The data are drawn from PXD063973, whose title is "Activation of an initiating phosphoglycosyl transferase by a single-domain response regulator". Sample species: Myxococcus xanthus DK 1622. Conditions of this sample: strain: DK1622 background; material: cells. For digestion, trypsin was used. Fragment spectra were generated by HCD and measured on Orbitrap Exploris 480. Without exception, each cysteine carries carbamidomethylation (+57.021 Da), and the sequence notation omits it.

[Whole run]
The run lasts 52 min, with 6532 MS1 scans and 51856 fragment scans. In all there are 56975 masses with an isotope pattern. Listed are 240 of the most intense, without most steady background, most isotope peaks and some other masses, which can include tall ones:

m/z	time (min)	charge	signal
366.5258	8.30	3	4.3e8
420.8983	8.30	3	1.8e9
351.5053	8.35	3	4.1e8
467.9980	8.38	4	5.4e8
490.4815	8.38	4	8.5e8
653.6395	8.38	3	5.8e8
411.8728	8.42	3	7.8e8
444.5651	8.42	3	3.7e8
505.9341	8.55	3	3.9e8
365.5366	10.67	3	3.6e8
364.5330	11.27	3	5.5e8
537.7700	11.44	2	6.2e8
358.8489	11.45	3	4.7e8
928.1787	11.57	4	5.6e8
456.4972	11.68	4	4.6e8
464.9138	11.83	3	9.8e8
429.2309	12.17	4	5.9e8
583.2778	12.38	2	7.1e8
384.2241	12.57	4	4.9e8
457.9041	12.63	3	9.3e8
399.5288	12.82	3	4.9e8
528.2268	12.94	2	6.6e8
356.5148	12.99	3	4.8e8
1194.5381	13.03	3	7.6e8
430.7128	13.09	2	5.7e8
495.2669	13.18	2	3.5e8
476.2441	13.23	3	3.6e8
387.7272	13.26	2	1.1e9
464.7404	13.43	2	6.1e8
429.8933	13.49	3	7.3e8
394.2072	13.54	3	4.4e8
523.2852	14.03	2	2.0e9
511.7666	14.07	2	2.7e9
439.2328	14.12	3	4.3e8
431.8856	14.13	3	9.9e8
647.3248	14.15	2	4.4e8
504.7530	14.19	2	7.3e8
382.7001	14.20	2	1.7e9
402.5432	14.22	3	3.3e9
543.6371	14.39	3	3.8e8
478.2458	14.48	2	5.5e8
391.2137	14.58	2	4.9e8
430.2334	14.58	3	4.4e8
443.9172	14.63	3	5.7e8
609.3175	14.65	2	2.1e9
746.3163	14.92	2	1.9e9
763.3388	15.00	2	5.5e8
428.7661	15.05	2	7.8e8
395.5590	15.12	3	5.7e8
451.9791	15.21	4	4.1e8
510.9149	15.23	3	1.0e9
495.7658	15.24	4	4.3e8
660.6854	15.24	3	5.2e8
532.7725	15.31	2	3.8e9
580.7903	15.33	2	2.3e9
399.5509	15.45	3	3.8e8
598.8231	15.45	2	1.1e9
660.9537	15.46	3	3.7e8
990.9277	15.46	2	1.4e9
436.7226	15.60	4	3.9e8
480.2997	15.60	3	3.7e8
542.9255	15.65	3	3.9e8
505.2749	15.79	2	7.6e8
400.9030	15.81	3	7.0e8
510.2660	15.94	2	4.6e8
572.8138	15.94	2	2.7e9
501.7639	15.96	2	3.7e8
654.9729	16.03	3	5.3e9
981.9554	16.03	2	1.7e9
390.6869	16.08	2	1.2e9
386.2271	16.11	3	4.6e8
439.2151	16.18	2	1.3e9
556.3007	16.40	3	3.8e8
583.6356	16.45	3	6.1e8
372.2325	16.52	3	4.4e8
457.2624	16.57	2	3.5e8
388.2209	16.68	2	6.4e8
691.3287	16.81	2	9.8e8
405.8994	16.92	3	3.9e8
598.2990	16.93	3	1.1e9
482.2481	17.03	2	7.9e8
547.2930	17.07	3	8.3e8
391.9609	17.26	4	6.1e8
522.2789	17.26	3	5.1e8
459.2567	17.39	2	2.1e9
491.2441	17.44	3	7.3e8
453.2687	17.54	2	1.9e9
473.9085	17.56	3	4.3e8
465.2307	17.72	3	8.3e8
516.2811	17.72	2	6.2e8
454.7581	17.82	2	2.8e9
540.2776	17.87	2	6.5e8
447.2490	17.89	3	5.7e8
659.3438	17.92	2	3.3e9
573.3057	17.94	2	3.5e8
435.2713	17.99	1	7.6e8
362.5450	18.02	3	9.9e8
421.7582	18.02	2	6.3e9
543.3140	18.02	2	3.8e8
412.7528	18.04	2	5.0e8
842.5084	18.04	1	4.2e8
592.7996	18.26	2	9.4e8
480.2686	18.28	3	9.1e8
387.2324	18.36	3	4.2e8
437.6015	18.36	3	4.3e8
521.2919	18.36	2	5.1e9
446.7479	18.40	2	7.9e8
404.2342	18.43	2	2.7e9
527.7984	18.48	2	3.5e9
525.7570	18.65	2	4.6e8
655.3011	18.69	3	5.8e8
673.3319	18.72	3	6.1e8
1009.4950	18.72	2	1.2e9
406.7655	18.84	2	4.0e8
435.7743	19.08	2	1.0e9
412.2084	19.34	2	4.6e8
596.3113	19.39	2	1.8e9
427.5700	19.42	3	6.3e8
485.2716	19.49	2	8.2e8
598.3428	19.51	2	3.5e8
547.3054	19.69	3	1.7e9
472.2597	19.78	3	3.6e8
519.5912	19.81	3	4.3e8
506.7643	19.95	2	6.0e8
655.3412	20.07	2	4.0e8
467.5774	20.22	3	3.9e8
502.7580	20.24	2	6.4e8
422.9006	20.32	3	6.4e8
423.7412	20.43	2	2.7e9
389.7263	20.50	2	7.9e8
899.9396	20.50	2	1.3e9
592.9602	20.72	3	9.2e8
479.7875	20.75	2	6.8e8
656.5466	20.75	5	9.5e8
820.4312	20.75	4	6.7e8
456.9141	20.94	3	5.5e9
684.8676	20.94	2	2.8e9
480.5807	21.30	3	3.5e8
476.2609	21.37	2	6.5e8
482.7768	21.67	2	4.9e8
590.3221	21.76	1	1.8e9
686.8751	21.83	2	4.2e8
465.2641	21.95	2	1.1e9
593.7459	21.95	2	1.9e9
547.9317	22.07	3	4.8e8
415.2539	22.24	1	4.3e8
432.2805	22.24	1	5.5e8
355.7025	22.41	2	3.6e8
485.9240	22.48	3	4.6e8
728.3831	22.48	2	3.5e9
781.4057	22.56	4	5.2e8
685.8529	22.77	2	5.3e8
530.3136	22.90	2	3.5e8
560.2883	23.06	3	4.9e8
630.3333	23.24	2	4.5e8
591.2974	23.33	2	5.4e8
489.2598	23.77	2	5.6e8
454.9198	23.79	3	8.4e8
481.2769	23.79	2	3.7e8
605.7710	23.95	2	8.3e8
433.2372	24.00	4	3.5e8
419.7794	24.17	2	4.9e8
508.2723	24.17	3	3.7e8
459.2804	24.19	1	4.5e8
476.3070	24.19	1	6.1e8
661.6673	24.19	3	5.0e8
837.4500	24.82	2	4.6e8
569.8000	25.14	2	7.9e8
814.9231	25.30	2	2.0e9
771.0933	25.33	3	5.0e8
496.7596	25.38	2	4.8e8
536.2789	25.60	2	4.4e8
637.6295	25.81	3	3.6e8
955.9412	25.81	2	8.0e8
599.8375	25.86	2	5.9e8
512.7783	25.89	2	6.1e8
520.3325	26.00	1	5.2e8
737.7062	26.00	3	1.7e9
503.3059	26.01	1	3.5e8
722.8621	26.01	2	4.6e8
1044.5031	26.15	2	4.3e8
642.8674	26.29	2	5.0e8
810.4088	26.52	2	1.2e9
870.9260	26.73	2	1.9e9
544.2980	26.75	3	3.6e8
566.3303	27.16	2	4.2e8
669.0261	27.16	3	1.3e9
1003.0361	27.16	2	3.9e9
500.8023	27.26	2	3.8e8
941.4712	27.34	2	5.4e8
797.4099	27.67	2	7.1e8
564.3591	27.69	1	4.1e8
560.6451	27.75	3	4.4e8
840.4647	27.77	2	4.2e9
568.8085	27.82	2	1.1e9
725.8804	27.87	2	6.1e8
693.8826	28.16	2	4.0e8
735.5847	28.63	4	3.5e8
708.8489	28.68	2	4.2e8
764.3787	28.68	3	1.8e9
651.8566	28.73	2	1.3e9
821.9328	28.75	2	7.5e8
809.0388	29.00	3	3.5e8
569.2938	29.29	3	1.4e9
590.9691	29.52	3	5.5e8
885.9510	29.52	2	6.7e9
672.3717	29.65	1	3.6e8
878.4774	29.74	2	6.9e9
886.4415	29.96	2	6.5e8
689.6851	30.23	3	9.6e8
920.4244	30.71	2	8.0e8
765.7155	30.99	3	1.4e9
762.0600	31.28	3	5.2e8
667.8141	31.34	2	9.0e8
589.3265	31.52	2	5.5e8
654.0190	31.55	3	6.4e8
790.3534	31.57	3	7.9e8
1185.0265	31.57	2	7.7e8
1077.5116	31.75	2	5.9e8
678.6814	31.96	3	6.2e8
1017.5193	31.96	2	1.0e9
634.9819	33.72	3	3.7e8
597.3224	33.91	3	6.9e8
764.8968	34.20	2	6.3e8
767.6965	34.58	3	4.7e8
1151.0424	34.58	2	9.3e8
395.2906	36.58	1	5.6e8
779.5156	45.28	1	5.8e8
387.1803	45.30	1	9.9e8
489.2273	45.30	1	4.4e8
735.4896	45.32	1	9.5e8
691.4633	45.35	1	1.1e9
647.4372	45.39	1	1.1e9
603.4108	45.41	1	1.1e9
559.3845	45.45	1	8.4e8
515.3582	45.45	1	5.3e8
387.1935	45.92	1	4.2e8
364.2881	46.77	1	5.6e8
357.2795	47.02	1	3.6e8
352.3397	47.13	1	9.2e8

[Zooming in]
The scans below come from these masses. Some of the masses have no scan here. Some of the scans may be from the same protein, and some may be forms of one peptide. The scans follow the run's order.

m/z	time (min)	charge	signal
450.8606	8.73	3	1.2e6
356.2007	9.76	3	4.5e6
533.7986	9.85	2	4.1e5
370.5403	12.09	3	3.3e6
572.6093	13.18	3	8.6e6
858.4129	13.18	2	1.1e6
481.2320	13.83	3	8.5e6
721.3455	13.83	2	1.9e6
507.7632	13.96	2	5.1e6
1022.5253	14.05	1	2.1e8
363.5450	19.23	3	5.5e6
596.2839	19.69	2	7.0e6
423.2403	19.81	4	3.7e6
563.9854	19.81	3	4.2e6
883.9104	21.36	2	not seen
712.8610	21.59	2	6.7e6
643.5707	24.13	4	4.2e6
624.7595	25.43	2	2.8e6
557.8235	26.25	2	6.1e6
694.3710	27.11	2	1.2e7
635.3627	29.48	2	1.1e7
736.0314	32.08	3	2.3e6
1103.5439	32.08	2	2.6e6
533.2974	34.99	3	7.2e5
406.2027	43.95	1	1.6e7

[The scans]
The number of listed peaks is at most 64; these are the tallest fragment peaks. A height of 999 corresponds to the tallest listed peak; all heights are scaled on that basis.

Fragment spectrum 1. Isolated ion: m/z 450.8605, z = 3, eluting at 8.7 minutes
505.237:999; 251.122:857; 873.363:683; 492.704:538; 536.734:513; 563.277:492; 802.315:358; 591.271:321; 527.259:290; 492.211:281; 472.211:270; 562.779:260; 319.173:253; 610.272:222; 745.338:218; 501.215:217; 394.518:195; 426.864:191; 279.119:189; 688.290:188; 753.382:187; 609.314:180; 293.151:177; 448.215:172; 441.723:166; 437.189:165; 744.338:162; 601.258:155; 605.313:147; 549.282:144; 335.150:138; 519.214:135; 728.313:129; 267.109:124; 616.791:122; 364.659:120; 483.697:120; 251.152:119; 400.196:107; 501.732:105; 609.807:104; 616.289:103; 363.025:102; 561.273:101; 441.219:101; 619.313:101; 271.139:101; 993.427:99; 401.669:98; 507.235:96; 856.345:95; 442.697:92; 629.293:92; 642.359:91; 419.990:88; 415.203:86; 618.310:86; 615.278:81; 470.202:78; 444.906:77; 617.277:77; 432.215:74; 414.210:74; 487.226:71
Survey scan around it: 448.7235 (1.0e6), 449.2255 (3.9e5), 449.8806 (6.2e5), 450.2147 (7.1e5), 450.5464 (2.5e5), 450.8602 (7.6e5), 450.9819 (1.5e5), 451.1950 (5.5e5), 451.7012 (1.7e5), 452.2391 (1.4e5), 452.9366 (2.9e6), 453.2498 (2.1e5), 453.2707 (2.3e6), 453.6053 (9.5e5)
Fragment ions: 335.150 [y2 +CR], 472.211 [y3 +H], 601.258 [y4 +E], 688.290 [y5 +S], 802.315 [y6 +N], 401.669 [y6(2+)], 873.363 [y7 +A], 437.189 [y7(2+)], 501.215 [y8(2+) +Q], 536.734 [y9(2+) +A], 610.272 [y10(2+) +F], 279.119 [b2 +MF], 856.345 [y7-17], 492.211 [y8-18(2+)], 492.704 [y8-17(2+)], 251.122 [a2]
Top candidate: MFAQANSEHCR
Certainty: very strong

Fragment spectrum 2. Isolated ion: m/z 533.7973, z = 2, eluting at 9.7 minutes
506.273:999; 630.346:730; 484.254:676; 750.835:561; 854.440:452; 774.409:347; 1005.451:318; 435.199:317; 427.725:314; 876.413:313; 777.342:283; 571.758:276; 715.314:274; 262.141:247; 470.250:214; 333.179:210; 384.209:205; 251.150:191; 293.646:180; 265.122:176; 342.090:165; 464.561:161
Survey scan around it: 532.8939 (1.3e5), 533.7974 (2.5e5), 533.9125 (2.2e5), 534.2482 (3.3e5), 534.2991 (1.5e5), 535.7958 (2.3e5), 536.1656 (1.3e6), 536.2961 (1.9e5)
Fragment ions: 262.141 [y2 +DK], 333.179 [y3 +A], 630.346 [y6 +PTV], 384.209 [y7(2+) +H], 854.440 [y8 +S], 427.725 [y8(2+)]
Top candidate: VLSHPTVADK
Certainty: very strong

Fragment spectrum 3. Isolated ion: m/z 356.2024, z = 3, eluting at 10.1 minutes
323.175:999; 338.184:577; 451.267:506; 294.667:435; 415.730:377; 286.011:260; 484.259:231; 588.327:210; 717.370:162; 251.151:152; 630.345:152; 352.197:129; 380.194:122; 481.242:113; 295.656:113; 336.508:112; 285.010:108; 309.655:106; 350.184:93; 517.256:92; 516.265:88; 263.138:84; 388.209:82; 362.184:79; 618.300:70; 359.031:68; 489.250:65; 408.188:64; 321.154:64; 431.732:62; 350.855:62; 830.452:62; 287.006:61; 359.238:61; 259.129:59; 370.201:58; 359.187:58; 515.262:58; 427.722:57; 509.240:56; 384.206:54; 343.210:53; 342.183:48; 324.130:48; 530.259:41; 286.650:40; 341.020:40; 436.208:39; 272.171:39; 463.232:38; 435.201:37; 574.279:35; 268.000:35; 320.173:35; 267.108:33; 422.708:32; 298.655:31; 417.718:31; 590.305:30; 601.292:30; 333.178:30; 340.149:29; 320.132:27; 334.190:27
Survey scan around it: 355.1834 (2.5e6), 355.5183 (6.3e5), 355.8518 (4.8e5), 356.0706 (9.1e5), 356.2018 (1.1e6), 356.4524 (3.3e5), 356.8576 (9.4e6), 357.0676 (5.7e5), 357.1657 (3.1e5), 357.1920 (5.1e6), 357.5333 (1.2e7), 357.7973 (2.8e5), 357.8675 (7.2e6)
The same neutral mass as scan 2, in a different charge state and at about the same time. Recurring here: scan 2's y3, y6, y7(2+) and y8(2+).
Fragment ions: 333.178 [y3 +ADK], 630.345 [y6 +PTV], 384.206 [y7(2+) +H], 427.722 [y8(2+) +S], 484.259 [y9(2+) +L], 323.175 [y9(3+)], 516.265 [y5-17]
Top candidate: VLSHPTVADK
Certainty: strong
Another precursor seems to contribute: THLEHIYR (3+), giving 338.184 [y2], 352.197 [b3], 451.267 [y3], 481.242 [b4], 588.327 [y4], 618.300 [b5], 717.370 [y5], 830.452 [y6]

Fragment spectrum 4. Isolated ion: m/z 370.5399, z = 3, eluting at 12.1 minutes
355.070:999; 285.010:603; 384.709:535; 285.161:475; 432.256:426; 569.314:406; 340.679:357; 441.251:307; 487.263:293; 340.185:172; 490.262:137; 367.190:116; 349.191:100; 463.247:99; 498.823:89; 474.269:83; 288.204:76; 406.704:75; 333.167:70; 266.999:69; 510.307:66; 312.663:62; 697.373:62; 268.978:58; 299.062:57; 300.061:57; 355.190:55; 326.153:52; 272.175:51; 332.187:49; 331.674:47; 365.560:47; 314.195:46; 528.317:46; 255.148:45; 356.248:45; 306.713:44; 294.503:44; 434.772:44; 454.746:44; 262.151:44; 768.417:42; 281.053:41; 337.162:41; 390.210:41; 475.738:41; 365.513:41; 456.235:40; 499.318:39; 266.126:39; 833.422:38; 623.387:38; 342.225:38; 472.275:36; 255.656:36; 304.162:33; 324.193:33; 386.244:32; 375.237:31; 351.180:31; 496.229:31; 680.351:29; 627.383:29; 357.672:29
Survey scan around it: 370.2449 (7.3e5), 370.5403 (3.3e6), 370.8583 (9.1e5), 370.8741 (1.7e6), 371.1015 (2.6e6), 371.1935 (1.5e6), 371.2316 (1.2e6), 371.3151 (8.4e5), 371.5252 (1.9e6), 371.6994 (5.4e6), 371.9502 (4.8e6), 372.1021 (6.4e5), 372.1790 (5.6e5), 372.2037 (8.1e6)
Fragment ions: 262.151 [y2 +SR], 375.237 [y3 +L], 432.256 [y4 +G], 569.314 [y5 +H], 285.161 [y5(2+)], 697.373 [y6 +Q], 349.191 [y6(2+)], 768.417 [y7 +A], 384.709 [y7(2+)], 441.251 [y8(2+) +L], 294.503 [y8(3+)], 680.351 [y6-17], 340.185 [y6-18(2+)], 340.679 [y6-17(2+)], 324.193 [b3-18], 266.126 [int. QH], 337.162 [int. AQH]
Top candidate: EVLAQHGLSR
Certainty: very strong

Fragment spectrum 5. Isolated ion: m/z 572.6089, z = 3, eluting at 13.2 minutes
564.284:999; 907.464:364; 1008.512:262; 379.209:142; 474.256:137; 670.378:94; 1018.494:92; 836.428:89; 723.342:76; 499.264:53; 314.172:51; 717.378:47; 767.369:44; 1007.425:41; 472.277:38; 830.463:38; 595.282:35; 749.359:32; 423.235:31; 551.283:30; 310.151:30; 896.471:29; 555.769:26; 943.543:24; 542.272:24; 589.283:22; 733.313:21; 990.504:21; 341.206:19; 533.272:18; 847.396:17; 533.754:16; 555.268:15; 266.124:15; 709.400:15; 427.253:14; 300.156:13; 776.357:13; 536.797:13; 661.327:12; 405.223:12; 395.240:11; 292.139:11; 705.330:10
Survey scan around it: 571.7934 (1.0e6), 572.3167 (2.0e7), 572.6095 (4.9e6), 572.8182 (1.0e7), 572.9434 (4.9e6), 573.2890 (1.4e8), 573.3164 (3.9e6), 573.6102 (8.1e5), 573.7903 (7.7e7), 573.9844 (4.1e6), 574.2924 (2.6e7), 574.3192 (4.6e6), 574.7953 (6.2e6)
Fragment ions: 533.272 [y5], 661.327 [y6 +Q], 776.357 [y7 +D], 847.396 [y8 +A], 1007.425 [y9 +C], 499.264 [b4], 709.400 [b6 +PI]
Top candidate: LRDNPICADQESAAR
Certainty: strong
Another precursor seems to contribute: AELLKDPETK (2+), giving 314.172 [b3], 427.253 [b4], 474.256 [y4], 589.283 [y5], 670.378 [b6], 717.378 [y6], 830.463 [y7], 896.471 [b8]

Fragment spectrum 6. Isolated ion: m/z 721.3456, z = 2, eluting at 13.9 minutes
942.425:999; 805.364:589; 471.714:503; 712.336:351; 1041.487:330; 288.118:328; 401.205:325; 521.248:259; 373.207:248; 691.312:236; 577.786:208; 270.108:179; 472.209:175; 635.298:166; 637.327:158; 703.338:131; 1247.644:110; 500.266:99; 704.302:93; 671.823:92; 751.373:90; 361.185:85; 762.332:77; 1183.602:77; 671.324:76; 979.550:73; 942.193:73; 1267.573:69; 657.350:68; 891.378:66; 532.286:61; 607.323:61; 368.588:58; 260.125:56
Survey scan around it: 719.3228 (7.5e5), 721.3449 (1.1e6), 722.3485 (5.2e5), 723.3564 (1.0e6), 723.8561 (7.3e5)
Fragment ions: 361.185 [y3 +GER], 691.312 [y6 +CGL], 805.364 [y7 +N], 942.425 [y8 +H], 471.714 [y8(2+)], 1041.487 [y9 +V], 521.248 [y9(2+)], 577.786 [y10(2+) +I], 635.298 [y11(2+) +D], 288.118 [b3 +ATD], 401.205 [b4 +I], 500.266 [b5 +V], 637.327 [b6 +H], 751.373 [b7 +N], 1267.573 [b12], 270.108 [b3-18], 260.125 [a3], 373.207 [a4], 712.336 [p-18(2+)]
Top candidate: ATDIVHNCGLGER
Certainty: very strong

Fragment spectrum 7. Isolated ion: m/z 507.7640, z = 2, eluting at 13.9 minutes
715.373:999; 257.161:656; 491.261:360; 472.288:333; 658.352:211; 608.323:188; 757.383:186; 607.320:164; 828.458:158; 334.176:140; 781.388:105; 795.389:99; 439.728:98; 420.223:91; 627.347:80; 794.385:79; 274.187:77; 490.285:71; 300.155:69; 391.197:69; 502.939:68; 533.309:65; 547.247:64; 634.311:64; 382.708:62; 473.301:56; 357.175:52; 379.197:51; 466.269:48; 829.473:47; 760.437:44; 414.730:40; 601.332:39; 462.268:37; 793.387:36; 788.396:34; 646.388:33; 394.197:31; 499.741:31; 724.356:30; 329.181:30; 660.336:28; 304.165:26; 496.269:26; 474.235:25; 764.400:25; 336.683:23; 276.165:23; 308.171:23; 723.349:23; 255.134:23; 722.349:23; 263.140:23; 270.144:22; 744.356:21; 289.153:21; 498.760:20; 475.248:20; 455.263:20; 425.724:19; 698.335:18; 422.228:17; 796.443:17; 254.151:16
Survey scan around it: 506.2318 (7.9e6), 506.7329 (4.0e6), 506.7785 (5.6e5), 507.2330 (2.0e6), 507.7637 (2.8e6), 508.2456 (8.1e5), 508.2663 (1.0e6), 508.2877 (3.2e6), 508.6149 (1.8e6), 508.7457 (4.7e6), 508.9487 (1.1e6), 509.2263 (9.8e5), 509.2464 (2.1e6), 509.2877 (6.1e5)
Fragment ions: 276.165 [y2 +TR], 472.288 [y4 +PV], 601.332 [y5 +E], 658.352 [y6 +G], 715.373 [y7 +G], 828.458 [y8 +L], 414.730 [y8(2+)], 300.155 [b3 +DAL], 357.175 [b4 +G], 455.263 [y4-17], 698.335 [y7-17], 329.181 [a4], 498.760 [p-18(2+)]
Top candidate: DALGGEPVTR
Certainty: very strong

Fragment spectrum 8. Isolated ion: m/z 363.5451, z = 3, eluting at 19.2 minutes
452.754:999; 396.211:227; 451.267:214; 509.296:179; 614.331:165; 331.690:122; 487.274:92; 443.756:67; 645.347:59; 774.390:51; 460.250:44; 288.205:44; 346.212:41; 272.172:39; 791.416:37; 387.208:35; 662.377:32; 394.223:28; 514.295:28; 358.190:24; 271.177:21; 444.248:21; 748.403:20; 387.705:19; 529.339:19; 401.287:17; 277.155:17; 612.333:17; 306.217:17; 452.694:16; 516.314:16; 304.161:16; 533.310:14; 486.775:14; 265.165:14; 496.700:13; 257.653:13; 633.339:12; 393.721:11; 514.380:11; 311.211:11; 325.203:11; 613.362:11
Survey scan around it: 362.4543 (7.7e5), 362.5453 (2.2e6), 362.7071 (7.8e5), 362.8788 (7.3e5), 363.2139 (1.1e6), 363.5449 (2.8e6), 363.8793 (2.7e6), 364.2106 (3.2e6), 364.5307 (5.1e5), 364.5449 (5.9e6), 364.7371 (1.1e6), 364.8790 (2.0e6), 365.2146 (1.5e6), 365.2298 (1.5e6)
Fragment ions: 272.172 [y2 +PR], 662.377 [y5 +SFR], 331.690 [y5(2+)], 791.416 [y6 +E], 396.211 [y6(2+)], 452.754 [y7(2+) +I], 509.296 [y8(2+) +L], 645.347 [y5-17], 774.390 [y6-17], 387.208 [y6-18(2+)]
Top candidate: ALIESFRPR
Certainty: very strong

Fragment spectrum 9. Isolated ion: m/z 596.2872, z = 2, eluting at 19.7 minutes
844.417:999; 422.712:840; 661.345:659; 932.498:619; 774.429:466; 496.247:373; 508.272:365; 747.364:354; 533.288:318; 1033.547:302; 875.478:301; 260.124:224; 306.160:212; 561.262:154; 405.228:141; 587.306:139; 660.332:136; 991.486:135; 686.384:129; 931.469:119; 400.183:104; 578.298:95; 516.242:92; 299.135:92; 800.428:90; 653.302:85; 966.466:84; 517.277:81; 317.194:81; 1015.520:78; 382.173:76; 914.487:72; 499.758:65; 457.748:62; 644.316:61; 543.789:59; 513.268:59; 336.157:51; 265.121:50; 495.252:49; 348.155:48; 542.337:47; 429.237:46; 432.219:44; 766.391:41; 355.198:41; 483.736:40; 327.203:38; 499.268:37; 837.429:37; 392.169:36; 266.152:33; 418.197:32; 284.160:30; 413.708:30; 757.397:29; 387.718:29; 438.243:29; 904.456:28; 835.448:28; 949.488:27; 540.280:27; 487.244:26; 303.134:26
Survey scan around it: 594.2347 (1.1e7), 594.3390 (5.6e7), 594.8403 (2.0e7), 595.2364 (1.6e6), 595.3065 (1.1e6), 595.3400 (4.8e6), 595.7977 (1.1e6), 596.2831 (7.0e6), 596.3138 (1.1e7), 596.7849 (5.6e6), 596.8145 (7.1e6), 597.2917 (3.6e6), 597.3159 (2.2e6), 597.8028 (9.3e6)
Fragment ions: 317.194 [y3 +AAR], 432.219 [y4 +D], 561.262 [y5 +E], 660.332 [y6 +V], 747.364 [y7 +S], 844.417 [y8 +P], 422.712 [y8(2+)], 991.486 [y9 +F], 496.247 [y9(2+)], 348.155 [b3 +AEF], 413.708 [y8-18(2+)], 487.244 [y9-18(2+)], 266.152 [int. PSV-18], 284.160 [int. PSV]
Top candidate: AEFPSVEDAAR
Certainty: very strong
Another precursor seems to contribute: SATGTLQQVMR (2+), giving 260.124 [b3], 306.160 [y2], 405.228 [y3], 418.197 [b5], 533.288 [y4], 661.345 [y5], 774.429 [y6], 875.478 [y7], 932.498 [y8], 1033.547 [y9]

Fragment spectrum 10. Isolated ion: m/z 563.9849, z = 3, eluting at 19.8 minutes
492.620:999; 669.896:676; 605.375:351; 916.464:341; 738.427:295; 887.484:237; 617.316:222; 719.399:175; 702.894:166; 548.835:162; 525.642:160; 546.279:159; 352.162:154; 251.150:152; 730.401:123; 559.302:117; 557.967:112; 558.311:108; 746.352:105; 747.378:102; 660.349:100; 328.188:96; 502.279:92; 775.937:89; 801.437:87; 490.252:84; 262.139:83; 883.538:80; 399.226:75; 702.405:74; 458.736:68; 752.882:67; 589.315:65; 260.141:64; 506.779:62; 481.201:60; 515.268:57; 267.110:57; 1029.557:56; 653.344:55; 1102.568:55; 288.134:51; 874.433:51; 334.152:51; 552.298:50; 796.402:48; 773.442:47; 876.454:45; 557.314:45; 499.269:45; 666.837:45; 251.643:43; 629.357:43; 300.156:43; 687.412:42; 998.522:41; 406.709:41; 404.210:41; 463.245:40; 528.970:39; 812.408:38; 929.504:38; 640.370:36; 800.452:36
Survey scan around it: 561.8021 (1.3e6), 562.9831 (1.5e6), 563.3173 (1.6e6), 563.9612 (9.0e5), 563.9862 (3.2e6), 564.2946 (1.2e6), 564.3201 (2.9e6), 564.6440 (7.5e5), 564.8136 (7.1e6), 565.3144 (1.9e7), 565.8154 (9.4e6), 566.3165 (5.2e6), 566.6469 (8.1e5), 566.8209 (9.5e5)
Fragment ions: 687.412 [y6], 883.538 [y8 +PV], 548.835 [y10(2+) +GR], 605.375 [y11(2+) +L], 669.896 [y12(2+) +E], 738.427 [y13(2+) +H], 492.620 [y13(3+)], 525.642 [y14(3+) +V], 352.162 [b3 +DVH], 481.201 [b4 +E], 404.210 [b7(2+) +LGR], 334.152 [b3-18], 558.311 [p-17(3+)], 300.156 [int. ELG]
Top candidate: DVHELGRPVTALQVR
Certainty: strong
Another precursor seems to contribute: VLDALAYAHR (2+), giving 328.188 [b3], 399.226 [b4], 546.279 [y4], 617.316 [y5], 730.401 [y6], 801.437 [y7], 916.464 [y8]

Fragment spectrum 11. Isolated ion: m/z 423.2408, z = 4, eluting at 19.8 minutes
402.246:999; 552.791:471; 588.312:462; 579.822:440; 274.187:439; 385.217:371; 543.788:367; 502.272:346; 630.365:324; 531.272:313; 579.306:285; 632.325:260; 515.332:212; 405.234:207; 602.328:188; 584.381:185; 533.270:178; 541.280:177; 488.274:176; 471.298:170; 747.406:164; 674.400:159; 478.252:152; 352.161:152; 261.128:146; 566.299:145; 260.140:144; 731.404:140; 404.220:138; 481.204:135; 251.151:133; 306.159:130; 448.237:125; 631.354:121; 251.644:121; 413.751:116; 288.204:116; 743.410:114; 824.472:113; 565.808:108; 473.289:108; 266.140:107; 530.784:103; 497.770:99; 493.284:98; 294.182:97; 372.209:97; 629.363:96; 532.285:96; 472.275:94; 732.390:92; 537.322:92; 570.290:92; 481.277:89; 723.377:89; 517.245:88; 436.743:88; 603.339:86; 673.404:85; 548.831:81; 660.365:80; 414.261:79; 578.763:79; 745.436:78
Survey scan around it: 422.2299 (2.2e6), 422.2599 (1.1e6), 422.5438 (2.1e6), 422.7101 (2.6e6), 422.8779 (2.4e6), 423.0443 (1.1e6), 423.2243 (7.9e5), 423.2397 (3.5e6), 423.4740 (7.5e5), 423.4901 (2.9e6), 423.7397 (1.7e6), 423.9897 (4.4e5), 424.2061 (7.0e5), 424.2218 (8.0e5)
Same neutral mass as scan 10, at another charge and at about the same time. The peaks in common include that scan's b3, b4 and y10(2+).
Fragment ions: 274.187 [y2 +VR], 402.246 [y3 +Q], 515.332 [y4 +L], 548.831 [y10(2+)], 352.161 [b3 +DVH], 481.204 [b4 +E], 502.272 [b9(2+)], 552.791 [b10(2+) +T], 588.312 [b11(2+) +A], 385.217 [y3-17], 543.788 [b10-18(2+)], 579.306 [b11-18(2+)]
Top candidate: DVHELGRPVTALQVR
Certainty: very strong

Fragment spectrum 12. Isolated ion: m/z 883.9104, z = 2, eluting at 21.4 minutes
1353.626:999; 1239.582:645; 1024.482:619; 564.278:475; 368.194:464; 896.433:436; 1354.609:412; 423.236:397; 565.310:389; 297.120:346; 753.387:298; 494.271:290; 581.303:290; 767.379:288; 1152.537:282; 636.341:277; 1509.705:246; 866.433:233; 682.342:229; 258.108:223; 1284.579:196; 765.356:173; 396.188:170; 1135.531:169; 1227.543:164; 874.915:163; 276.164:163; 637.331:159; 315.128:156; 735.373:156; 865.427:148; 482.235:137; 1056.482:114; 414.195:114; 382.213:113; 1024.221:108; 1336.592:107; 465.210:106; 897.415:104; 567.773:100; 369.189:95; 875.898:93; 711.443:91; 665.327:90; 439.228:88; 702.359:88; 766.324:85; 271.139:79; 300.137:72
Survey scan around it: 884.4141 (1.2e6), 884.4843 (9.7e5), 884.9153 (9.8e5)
Fragment ions: 276.164 [y2 +TR], 423.236 [y3 +F], 494.271 [y4 +A], 565.310 [y5 +A], 636.341 [y6 +A], 767.379 [y7 +M], 896.433 [y8 +E], 1024.482 [y9 +Q], 1152.537 [y10 +Q], 1239.582 [y11 +S], 1353.626 [y12 +N], 1509.705 [y14 +GV], 258.108 [b2 +EQ], 315.128 [b3 +G], 414.195 [b4 +V], 1135.531 [y10-17], 567.773 [y10-18(2+)], 1336.592 [y12-17], 297.120 [b3-18], 396.188 [b4-18], 874.915 [p-18(2+)], 271.139 [int. GVN]
Top candidate: EQGVNSQQEMAAAFTR
Certainty: very strong

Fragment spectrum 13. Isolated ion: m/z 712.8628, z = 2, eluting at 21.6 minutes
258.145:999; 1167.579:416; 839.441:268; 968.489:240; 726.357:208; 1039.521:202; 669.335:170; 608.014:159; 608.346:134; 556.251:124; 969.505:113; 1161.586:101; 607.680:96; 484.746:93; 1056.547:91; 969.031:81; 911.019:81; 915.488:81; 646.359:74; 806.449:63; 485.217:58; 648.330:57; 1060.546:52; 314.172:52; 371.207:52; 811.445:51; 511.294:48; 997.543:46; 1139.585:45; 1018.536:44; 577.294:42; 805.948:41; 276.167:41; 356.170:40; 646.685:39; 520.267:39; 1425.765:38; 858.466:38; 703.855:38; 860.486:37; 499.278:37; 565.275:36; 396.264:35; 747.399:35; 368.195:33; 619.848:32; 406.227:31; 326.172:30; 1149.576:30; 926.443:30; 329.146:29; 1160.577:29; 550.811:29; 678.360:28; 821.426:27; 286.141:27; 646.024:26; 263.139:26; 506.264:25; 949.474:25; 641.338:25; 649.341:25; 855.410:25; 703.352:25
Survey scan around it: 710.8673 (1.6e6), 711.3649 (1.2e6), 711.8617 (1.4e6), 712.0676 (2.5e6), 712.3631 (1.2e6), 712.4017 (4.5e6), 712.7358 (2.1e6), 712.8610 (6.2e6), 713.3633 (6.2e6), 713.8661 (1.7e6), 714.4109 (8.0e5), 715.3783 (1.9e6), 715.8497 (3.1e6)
Fragment ions: 258.145 [y3 +PAA], 356.170 [b3 +FAH], 485.217 [b4 +E], 556.251 [b5 +A], 669.335 [b6 +L], 726.357 [b7 +G], 839.441 [b8 +I], 968.489 [b9 +E], 484.746 [b9(2+)], 1039.521 [b10 +A], 520.267 [b10(2+)], 1167.579 [b11 +Q], 368.195 [y4-18], 821.426 [b8-18], 1149.576 [b11-18], 641.338 [a6], 811.445 [a8], 1139.585 [a11], 703.855 [p-18(2+)], 329.146 [int. EAQ]
Top candidate: FAHEALGIEAQPAA
Certainty: very strong
Another precursor seems to contribute: VVDPLGKPLDGKGPIAATETR (3+), giving 276.167 [y2], 314.172 [b3], 577.294 [y5], 648.330 [y6], 858.466 [y8], 915.488 [y9], 1425.765 [y14]

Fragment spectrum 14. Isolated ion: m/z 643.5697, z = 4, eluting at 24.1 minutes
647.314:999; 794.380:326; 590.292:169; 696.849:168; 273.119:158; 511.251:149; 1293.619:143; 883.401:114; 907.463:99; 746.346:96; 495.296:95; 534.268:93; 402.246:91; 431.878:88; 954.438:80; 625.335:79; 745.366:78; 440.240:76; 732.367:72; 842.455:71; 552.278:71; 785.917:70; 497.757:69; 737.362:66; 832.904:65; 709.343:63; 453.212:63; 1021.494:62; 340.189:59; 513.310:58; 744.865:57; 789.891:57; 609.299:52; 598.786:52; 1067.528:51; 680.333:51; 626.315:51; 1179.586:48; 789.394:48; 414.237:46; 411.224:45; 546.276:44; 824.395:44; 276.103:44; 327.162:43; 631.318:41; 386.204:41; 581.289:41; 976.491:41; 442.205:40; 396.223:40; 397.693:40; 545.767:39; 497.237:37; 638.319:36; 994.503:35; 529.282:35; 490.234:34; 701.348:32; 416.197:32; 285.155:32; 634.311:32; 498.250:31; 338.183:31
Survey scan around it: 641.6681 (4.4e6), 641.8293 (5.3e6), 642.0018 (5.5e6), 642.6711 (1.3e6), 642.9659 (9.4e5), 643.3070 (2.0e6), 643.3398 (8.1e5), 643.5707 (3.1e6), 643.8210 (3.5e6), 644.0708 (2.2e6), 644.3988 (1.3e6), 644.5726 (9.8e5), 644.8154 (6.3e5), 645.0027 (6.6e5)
Fragment ions: 402.246 [y4], 631.318 [y6 +ND], 746.346 [y7 +D], 883.401 [y8 +H], 442.205 [y8(2+)], 954.438 [y9 +A], 1067.528 [y10 +L], 534.268 [y10(2+)], 598.786 [y11(2+) +E], 1293.619 [y12 +P], 647.314 [y12(2+)], 431.878 [y12(3+)], 696.849 [y13(2+) +V], 732.367 [y14(2+) +A], 789.394 [y15(2+) +N], 832.904 [y16(2+) +S], 745.366 [y23(3+)], 338.183 [b3 +SIH], 453.212 [b4 +D], 552.278 [b5 +V], 609.299 [b6 +G], 680.333 [b7 +A], 737.362 [b8 +G], 794.380 [b9 +G], 397.693 [b9(2+)], 907.463 [b10 +L], 994.503 [b11 +S], 497.757 [b11(2+)], 1179.586 [b13 +NA], 590.292 [b13(2+)], 824.395 [y16-17(2+)], 976.491 [b11-18], 545.767 [b12-18(2+)], 581.289 [b13-18(2+)], 273.119 [int. SNA], 285.155 [int. NAV], 340.189 [int. PEL], 386.204 [int. LSNA], 411.224 [int. PELA], 789.891 [y15(2+) iso1]
Top candidate: SIHDVGAGGLSNAVPELAHDNDLGGR
Certainty: very strong

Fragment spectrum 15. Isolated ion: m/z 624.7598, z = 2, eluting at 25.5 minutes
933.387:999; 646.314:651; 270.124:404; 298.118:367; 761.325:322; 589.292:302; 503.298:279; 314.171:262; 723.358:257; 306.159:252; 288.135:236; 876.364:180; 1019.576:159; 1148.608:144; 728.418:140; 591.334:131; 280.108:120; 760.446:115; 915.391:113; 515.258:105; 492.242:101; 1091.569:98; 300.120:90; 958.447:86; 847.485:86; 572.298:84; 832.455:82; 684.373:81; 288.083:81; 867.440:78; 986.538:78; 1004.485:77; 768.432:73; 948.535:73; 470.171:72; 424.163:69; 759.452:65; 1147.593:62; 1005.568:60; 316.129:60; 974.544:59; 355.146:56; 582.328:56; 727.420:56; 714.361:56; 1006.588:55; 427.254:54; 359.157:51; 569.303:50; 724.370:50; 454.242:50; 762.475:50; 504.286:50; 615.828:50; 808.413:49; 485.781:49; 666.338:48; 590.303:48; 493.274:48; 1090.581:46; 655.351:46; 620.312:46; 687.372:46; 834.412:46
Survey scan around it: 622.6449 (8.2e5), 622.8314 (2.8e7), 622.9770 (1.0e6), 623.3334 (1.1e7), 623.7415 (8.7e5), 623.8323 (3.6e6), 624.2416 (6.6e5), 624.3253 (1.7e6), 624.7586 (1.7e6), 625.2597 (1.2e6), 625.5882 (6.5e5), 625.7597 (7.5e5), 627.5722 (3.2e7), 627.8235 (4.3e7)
Fragment ions: 306.159 [y2 +MR], 492.242 [y3 +W], 589.292 [y4 +P], 646.314 [y5 +G], 876.364 [y7 +DD], 933.387 [y8 +G], 316.129 [b2 +EW], 298.118 [b2-18], 470.171 [b4-18], 288.135 [a2], 288.083 [int. GDD]
Top candidate: EWGDDGPWMR
Certainty: very strong

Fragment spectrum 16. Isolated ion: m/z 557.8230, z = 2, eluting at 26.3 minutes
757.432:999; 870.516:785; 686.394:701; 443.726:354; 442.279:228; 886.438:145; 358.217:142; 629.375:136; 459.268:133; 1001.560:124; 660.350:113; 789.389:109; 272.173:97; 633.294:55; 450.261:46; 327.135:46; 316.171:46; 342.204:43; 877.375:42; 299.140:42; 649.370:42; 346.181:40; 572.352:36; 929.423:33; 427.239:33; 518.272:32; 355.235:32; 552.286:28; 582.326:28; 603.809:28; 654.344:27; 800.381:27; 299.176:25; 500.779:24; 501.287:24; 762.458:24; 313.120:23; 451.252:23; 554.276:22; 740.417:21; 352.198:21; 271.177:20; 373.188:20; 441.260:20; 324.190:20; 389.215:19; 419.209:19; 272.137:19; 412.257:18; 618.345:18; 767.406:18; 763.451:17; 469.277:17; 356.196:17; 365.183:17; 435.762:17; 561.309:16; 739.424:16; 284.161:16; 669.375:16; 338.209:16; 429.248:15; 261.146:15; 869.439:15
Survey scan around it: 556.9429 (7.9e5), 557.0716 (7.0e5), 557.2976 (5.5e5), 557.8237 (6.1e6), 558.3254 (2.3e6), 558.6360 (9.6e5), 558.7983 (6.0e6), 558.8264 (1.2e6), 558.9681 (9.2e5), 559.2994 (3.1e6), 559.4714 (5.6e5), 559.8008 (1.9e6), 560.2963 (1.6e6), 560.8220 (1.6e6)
Fragment ions: 459.268 [y4], 572.352 [y5 +L], 629.375 [y6 +G], 686.394 [y7 +G], 757.432 [y8 +A], 870.516 [y9 +I], 435.762 [y9(2+)], 1001.560 [y10 +M], 501.287 [y10(2+)], 358.217 [b3 +IMI], 429.248 [b4 +A], 271.177 [y2-17], 441.260 [y4-18], 669.375 [y7-17], 316.171 [int. MIA]
Top candidate: IMIAGGLGNIR
Certainty: strong
Could also be: IMLAGGIGNIR (very weak)
I/L variants: identical fragment masses.

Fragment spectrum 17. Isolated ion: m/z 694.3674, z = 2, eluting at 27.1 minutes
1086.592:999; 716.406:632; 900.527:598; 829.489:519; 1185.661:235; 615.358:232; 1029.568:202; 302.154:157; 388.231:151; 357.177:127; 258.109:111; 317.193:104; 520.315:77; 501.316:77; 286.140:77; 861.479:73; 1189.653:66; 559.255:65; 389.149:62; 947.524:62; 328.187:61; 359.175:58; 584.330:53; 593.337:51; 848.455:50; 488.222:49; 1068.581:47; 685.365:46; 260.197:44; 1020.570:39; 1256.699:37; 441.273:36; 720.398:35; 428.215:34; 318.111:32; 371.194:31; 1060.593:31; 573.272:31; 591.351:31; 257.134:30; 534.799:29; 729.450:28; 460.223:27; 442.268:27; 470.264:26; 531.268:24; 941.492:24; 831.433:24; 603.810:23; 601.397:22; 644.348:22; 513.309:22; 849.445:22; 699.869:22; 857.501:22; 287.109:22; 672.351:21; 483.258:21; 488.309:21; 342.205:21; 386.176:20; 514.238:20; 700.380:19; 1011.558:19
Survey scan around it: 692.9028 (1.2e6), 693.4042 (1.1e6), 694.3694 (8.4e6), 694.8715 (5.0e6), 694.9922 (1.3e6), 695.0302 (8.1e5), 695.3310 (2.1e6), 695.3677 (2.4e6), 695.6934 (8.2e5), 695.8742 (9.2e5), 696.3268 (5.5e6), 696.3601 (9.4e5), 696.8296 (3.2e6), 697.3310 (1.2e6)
Fragment ions: 317.193 [y3 +AAR], 388.231 [y4 +A], 501.316 [y5 +I], 615.358 [y6 +N], 716.406 [y7 +T], 829.489 [y8 +L], 900.527 [y9 +A], 1029.568 [y10 +E], 1086.592 [y11 +G], 1185.661 [y12 +V], 593.337 [y12(2+)], 1256.699 [y13 +A], 302.154 [b3 +MAV], 359.175 [b4 +G], 488.222 [b5 +E], 559.255 [b6 +A], 1011.558 [y10-18], 1068.581 [y11-18], 534.799 [y11-18(2+)], 584.330 [y12-18(2+)], 460.223 [a5], 685.365 [p-18(2+)], 258.109 [int. GEA], 286.140 [int. VGE], 357.177 [int. AVGE], 371.194 [int. GEAL], 442.268 [int. LTNI]
Top candidate: MAVGEALTNIAAAR
Certainty: strong
Another precursor seems to contribute: VVELVQEAPYLK (2+), giving 260.197 [y2], 328.187 [b3], 441.273 [b4], 520.315 [y4], 591.351 [y5], 720.398 [y6], 848.455 [y7], 947.524 [y8], 1189.653 [y10]

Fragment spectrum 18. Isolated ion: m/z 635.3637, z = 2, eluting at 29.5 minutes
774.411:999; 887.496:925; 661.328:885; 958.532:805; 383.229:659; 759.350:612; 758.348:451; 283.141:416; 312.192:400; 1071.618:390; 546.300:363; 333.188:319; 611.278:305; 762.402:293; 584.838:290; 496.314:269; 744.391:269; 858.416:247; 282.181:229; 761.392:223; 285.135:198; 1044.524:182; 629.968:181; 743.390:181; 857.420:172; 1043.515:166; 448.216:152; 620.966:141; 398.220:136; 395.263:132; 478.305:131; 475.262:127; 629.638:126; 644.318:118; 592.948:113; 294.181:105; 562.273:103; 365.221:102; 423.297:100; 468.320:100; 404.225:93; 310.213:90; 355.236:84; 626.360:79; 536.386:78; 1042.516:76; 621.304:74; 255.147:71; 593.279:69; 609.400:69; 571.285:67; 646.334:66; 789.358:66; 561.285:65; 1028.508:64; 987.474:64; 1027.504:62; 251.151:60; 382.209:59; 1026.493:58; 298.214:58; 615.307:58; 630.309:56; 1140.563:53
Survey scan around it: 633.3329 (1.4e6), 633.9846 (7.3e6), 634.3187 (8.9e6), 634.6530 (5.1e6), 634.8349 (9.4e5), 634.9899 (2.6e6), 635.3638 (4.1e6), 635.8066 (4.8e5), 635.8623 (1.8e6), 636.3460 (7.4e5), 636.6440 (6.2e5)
Fragment ions: 333.188 [y3 +SAR], 404.225 [y4 +A], 475.262 [y5 +A], 546.300 [y6 +A], 661.328 [y7 +D], 774.411 [y8 +I], 887.496 [y9 +L], 958.532 [y10 +A], 1071.618 [y11 +L], 584.838 [y12(2+) +P], 312.192 [b3 +TPL], 383.229 [b4 +A], 496.314 [b5 +L], 609.400 [b6 +I], 294.181 [b3-18], 365.221 [b4-18], 478.305 [b5-18], 355.236 [a4], 468.320 [a5], 626.360 [p-18(2+)], 282.181 [int. PLA], 298.214 [int. LAL], 395.263 [int. PLAL]
Top candidate: TPLALIDAAASAR
Certainty: very strong
Another precursor seems to contribute: FHLYTVPGQVFYDASR (3+), giving 285.135 [b2], 398.220 [b3], 448.216 [y4], 561.285 [b4], 611.278 [y5], 758.348 [y6], 857.420 [y7]

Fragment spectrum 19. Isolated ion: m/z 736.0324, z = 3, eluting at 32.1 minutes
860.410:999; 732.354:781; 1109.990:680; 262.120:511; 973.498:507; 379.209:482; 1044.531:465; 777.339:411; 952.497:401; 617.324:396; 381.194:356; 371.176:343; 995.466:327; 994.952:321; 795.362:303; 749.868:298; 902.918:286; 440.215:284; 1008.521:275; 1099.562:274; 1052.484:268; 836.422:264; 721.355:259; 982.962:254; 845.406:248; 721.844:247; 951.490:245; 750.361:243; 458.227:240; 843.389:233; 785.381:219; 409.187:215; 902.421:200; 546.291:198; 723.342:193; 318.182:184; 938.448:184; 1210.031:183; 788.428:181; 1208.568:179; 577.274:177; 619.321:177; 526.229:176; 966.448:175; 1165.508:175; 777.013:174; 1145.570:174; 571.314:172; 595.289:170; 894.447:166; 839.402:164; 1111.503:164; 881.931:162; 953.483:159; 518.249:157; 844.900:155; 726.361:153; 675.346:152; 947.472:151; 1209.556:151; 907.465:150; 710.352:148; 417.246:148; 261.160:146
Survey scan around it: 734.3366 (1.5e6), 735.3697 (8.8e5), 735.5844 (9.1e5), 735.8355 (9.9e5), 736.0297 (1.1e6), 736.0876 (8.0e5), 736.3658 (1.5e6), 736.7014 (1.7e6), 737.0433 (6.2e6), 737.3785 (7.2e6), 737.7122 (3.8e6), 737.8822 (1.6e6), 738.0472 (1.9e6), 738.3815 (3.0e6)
Fragment ions: 417.246 [y3 +LER], 546.291 [y4 +E], 617.324 [y5 +A], 732.354 [y6 +D], 860.410 [y7 +Q], 973.498 [y8 +L], 1044.531 [y9 +A], 721.355 [y13(2+)], 749.868 [y14(2+) +G], 785.381 [y15(2+) +A], 843.389 [y7-17], 619.321 [b6-18]
Top candidate: GTAFFIAGPDGQALQDAELER
Certainty: very strong
Another precursor seems to contribute: GFGFIAQDDGGADVFCHHTAIQTDGFR (4+), giving 262.120 [b3], 379.209 [y3], 409.187 [b4], 595.289 [y5], 723.342 [y6], 836.422 [y7], 907.465 [y8], 1145.570 [y10]

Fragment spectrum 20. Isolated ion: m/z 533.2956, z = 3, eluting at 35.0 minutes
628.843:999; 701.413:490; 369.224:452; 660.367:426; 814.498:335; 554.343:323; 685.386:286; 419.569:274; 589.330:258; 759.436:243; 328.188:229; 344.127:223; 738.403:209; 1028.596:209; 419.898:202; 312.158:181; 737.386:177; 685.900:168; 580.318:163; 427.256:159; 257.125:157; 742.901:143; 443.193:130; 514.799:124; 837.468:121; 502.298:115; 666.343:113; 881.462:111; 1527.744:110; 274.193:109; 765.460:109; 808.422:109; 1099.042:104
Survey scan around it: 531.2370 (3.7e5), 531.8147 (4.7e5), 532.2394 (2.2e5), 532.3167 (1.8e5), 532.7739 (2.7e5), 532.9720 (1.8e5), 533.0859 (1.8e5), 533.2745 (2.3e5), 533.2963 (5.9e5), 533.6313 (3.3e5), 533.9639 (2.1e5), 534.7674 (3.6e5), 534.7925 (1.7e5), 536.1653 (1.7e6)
Fragment ions: 369.224 [y3 +PPR], 554.343 [y5 +GK], 701.413 [y6 +F], 814.498 [y7 +L], 1028.596 [y9 +DV], 514.799 [y9(2+)], 580.318 [y10(2+) +M], 628.843 [y11(2+) +P], 419.569 [y11(3+)], 685.386 [y12(2+) +L], 742.901 [y13(2+) +D], 328.188 [int. DVL], 344.127 [int. PMD]
Top candidate: IDLPMDVLFGKPPR
Certainty: very strong

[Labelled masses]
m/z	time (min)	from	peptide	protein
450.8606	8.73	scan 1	MFAQANSEHCR	purL
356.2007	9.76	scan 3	VLSHPTVADK	purL
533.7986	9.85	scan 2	VLSHPTVADK	purL
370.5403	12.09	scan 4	EVLAQHGLSR	purL
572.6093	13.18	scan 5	LRDNPICADQESAAR	purL
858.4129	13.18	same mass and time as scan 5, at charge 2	LRDNPICADQESAAR	purL
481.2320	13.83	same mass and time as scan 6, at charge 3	ATDIVHNCGLGER	purL
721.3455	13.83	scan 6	ATDIVHNCGLGER	purL
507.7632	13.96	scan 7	DALGGEPVTR	Elongation factor G-binding protein C-terminal treble-clef zinc-finger domain-containing protein (Q1DA31)
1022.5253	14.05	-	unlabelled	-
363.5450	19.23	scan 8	ALIESFRPR	Elongation factor G-binding protein C-terminal treble-clef zinc-finger domain-containing protein (Q1DA31)
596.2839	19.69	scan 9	AEFPSVEDAAR	purL
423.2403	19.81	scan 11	DVHELGRPVTALQVR	purL
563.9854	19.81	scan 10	DVHELGRPVTALQVR	purL
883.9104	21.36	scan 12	EQGVNSQQEMAAAFTR	purL
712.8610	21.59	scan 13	FAHEALGIEAQPAA	Elongation factor G-binding protein C-terminal treble-clef zinc-finger domain-containing protein (Q1DA31)
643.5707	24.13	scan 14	SIHDVGAGGLSNAVPELAHDNDLGGR	purL
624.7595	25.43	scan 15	EWGDDGPWMR	purL
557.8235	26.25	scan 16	IMIAGGLGNIR	purL
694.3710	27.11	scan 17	MAVGEALTNIAAAR	purL
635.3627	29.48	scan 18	TPLALIDAAASAR	purL
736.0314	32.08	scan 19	GTAFFIAGPDGQALQDAELER	purL
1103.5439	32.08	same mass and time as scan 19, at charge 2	GTAFFIAGPDGQALQDAELER	purL
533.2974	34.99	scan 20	IDLPMDVLFGKPPR	purL
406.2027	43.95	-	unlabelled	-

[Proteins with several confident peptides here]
- Scans 1, 2, 3, 4, 5, 6, 9, 10, 11, 12, 14, 15, 16, 17, 18, 19 and 20: 15 peptides of Phosphoribosylformylglycinamidine synthase (purL, Q1D9V4). These scans cover residues 90-102, 109-129, 211-221, 414-424, 502-527, 601-614, 642-651, 703-729, 945-969, 999-1013, 1051-1066, 1205-1215 and 1280-1289 of its 1299 residues.
- Scans 7, 8 and 13: 3 peptides of Elongation factor G-binding protein C-terminal treble-clef zinc-finger domain-containing protein (MXAN_2271, Q1DA31). These scans cover residues 32-40, 91-100 and 166-179 of its 179 residues.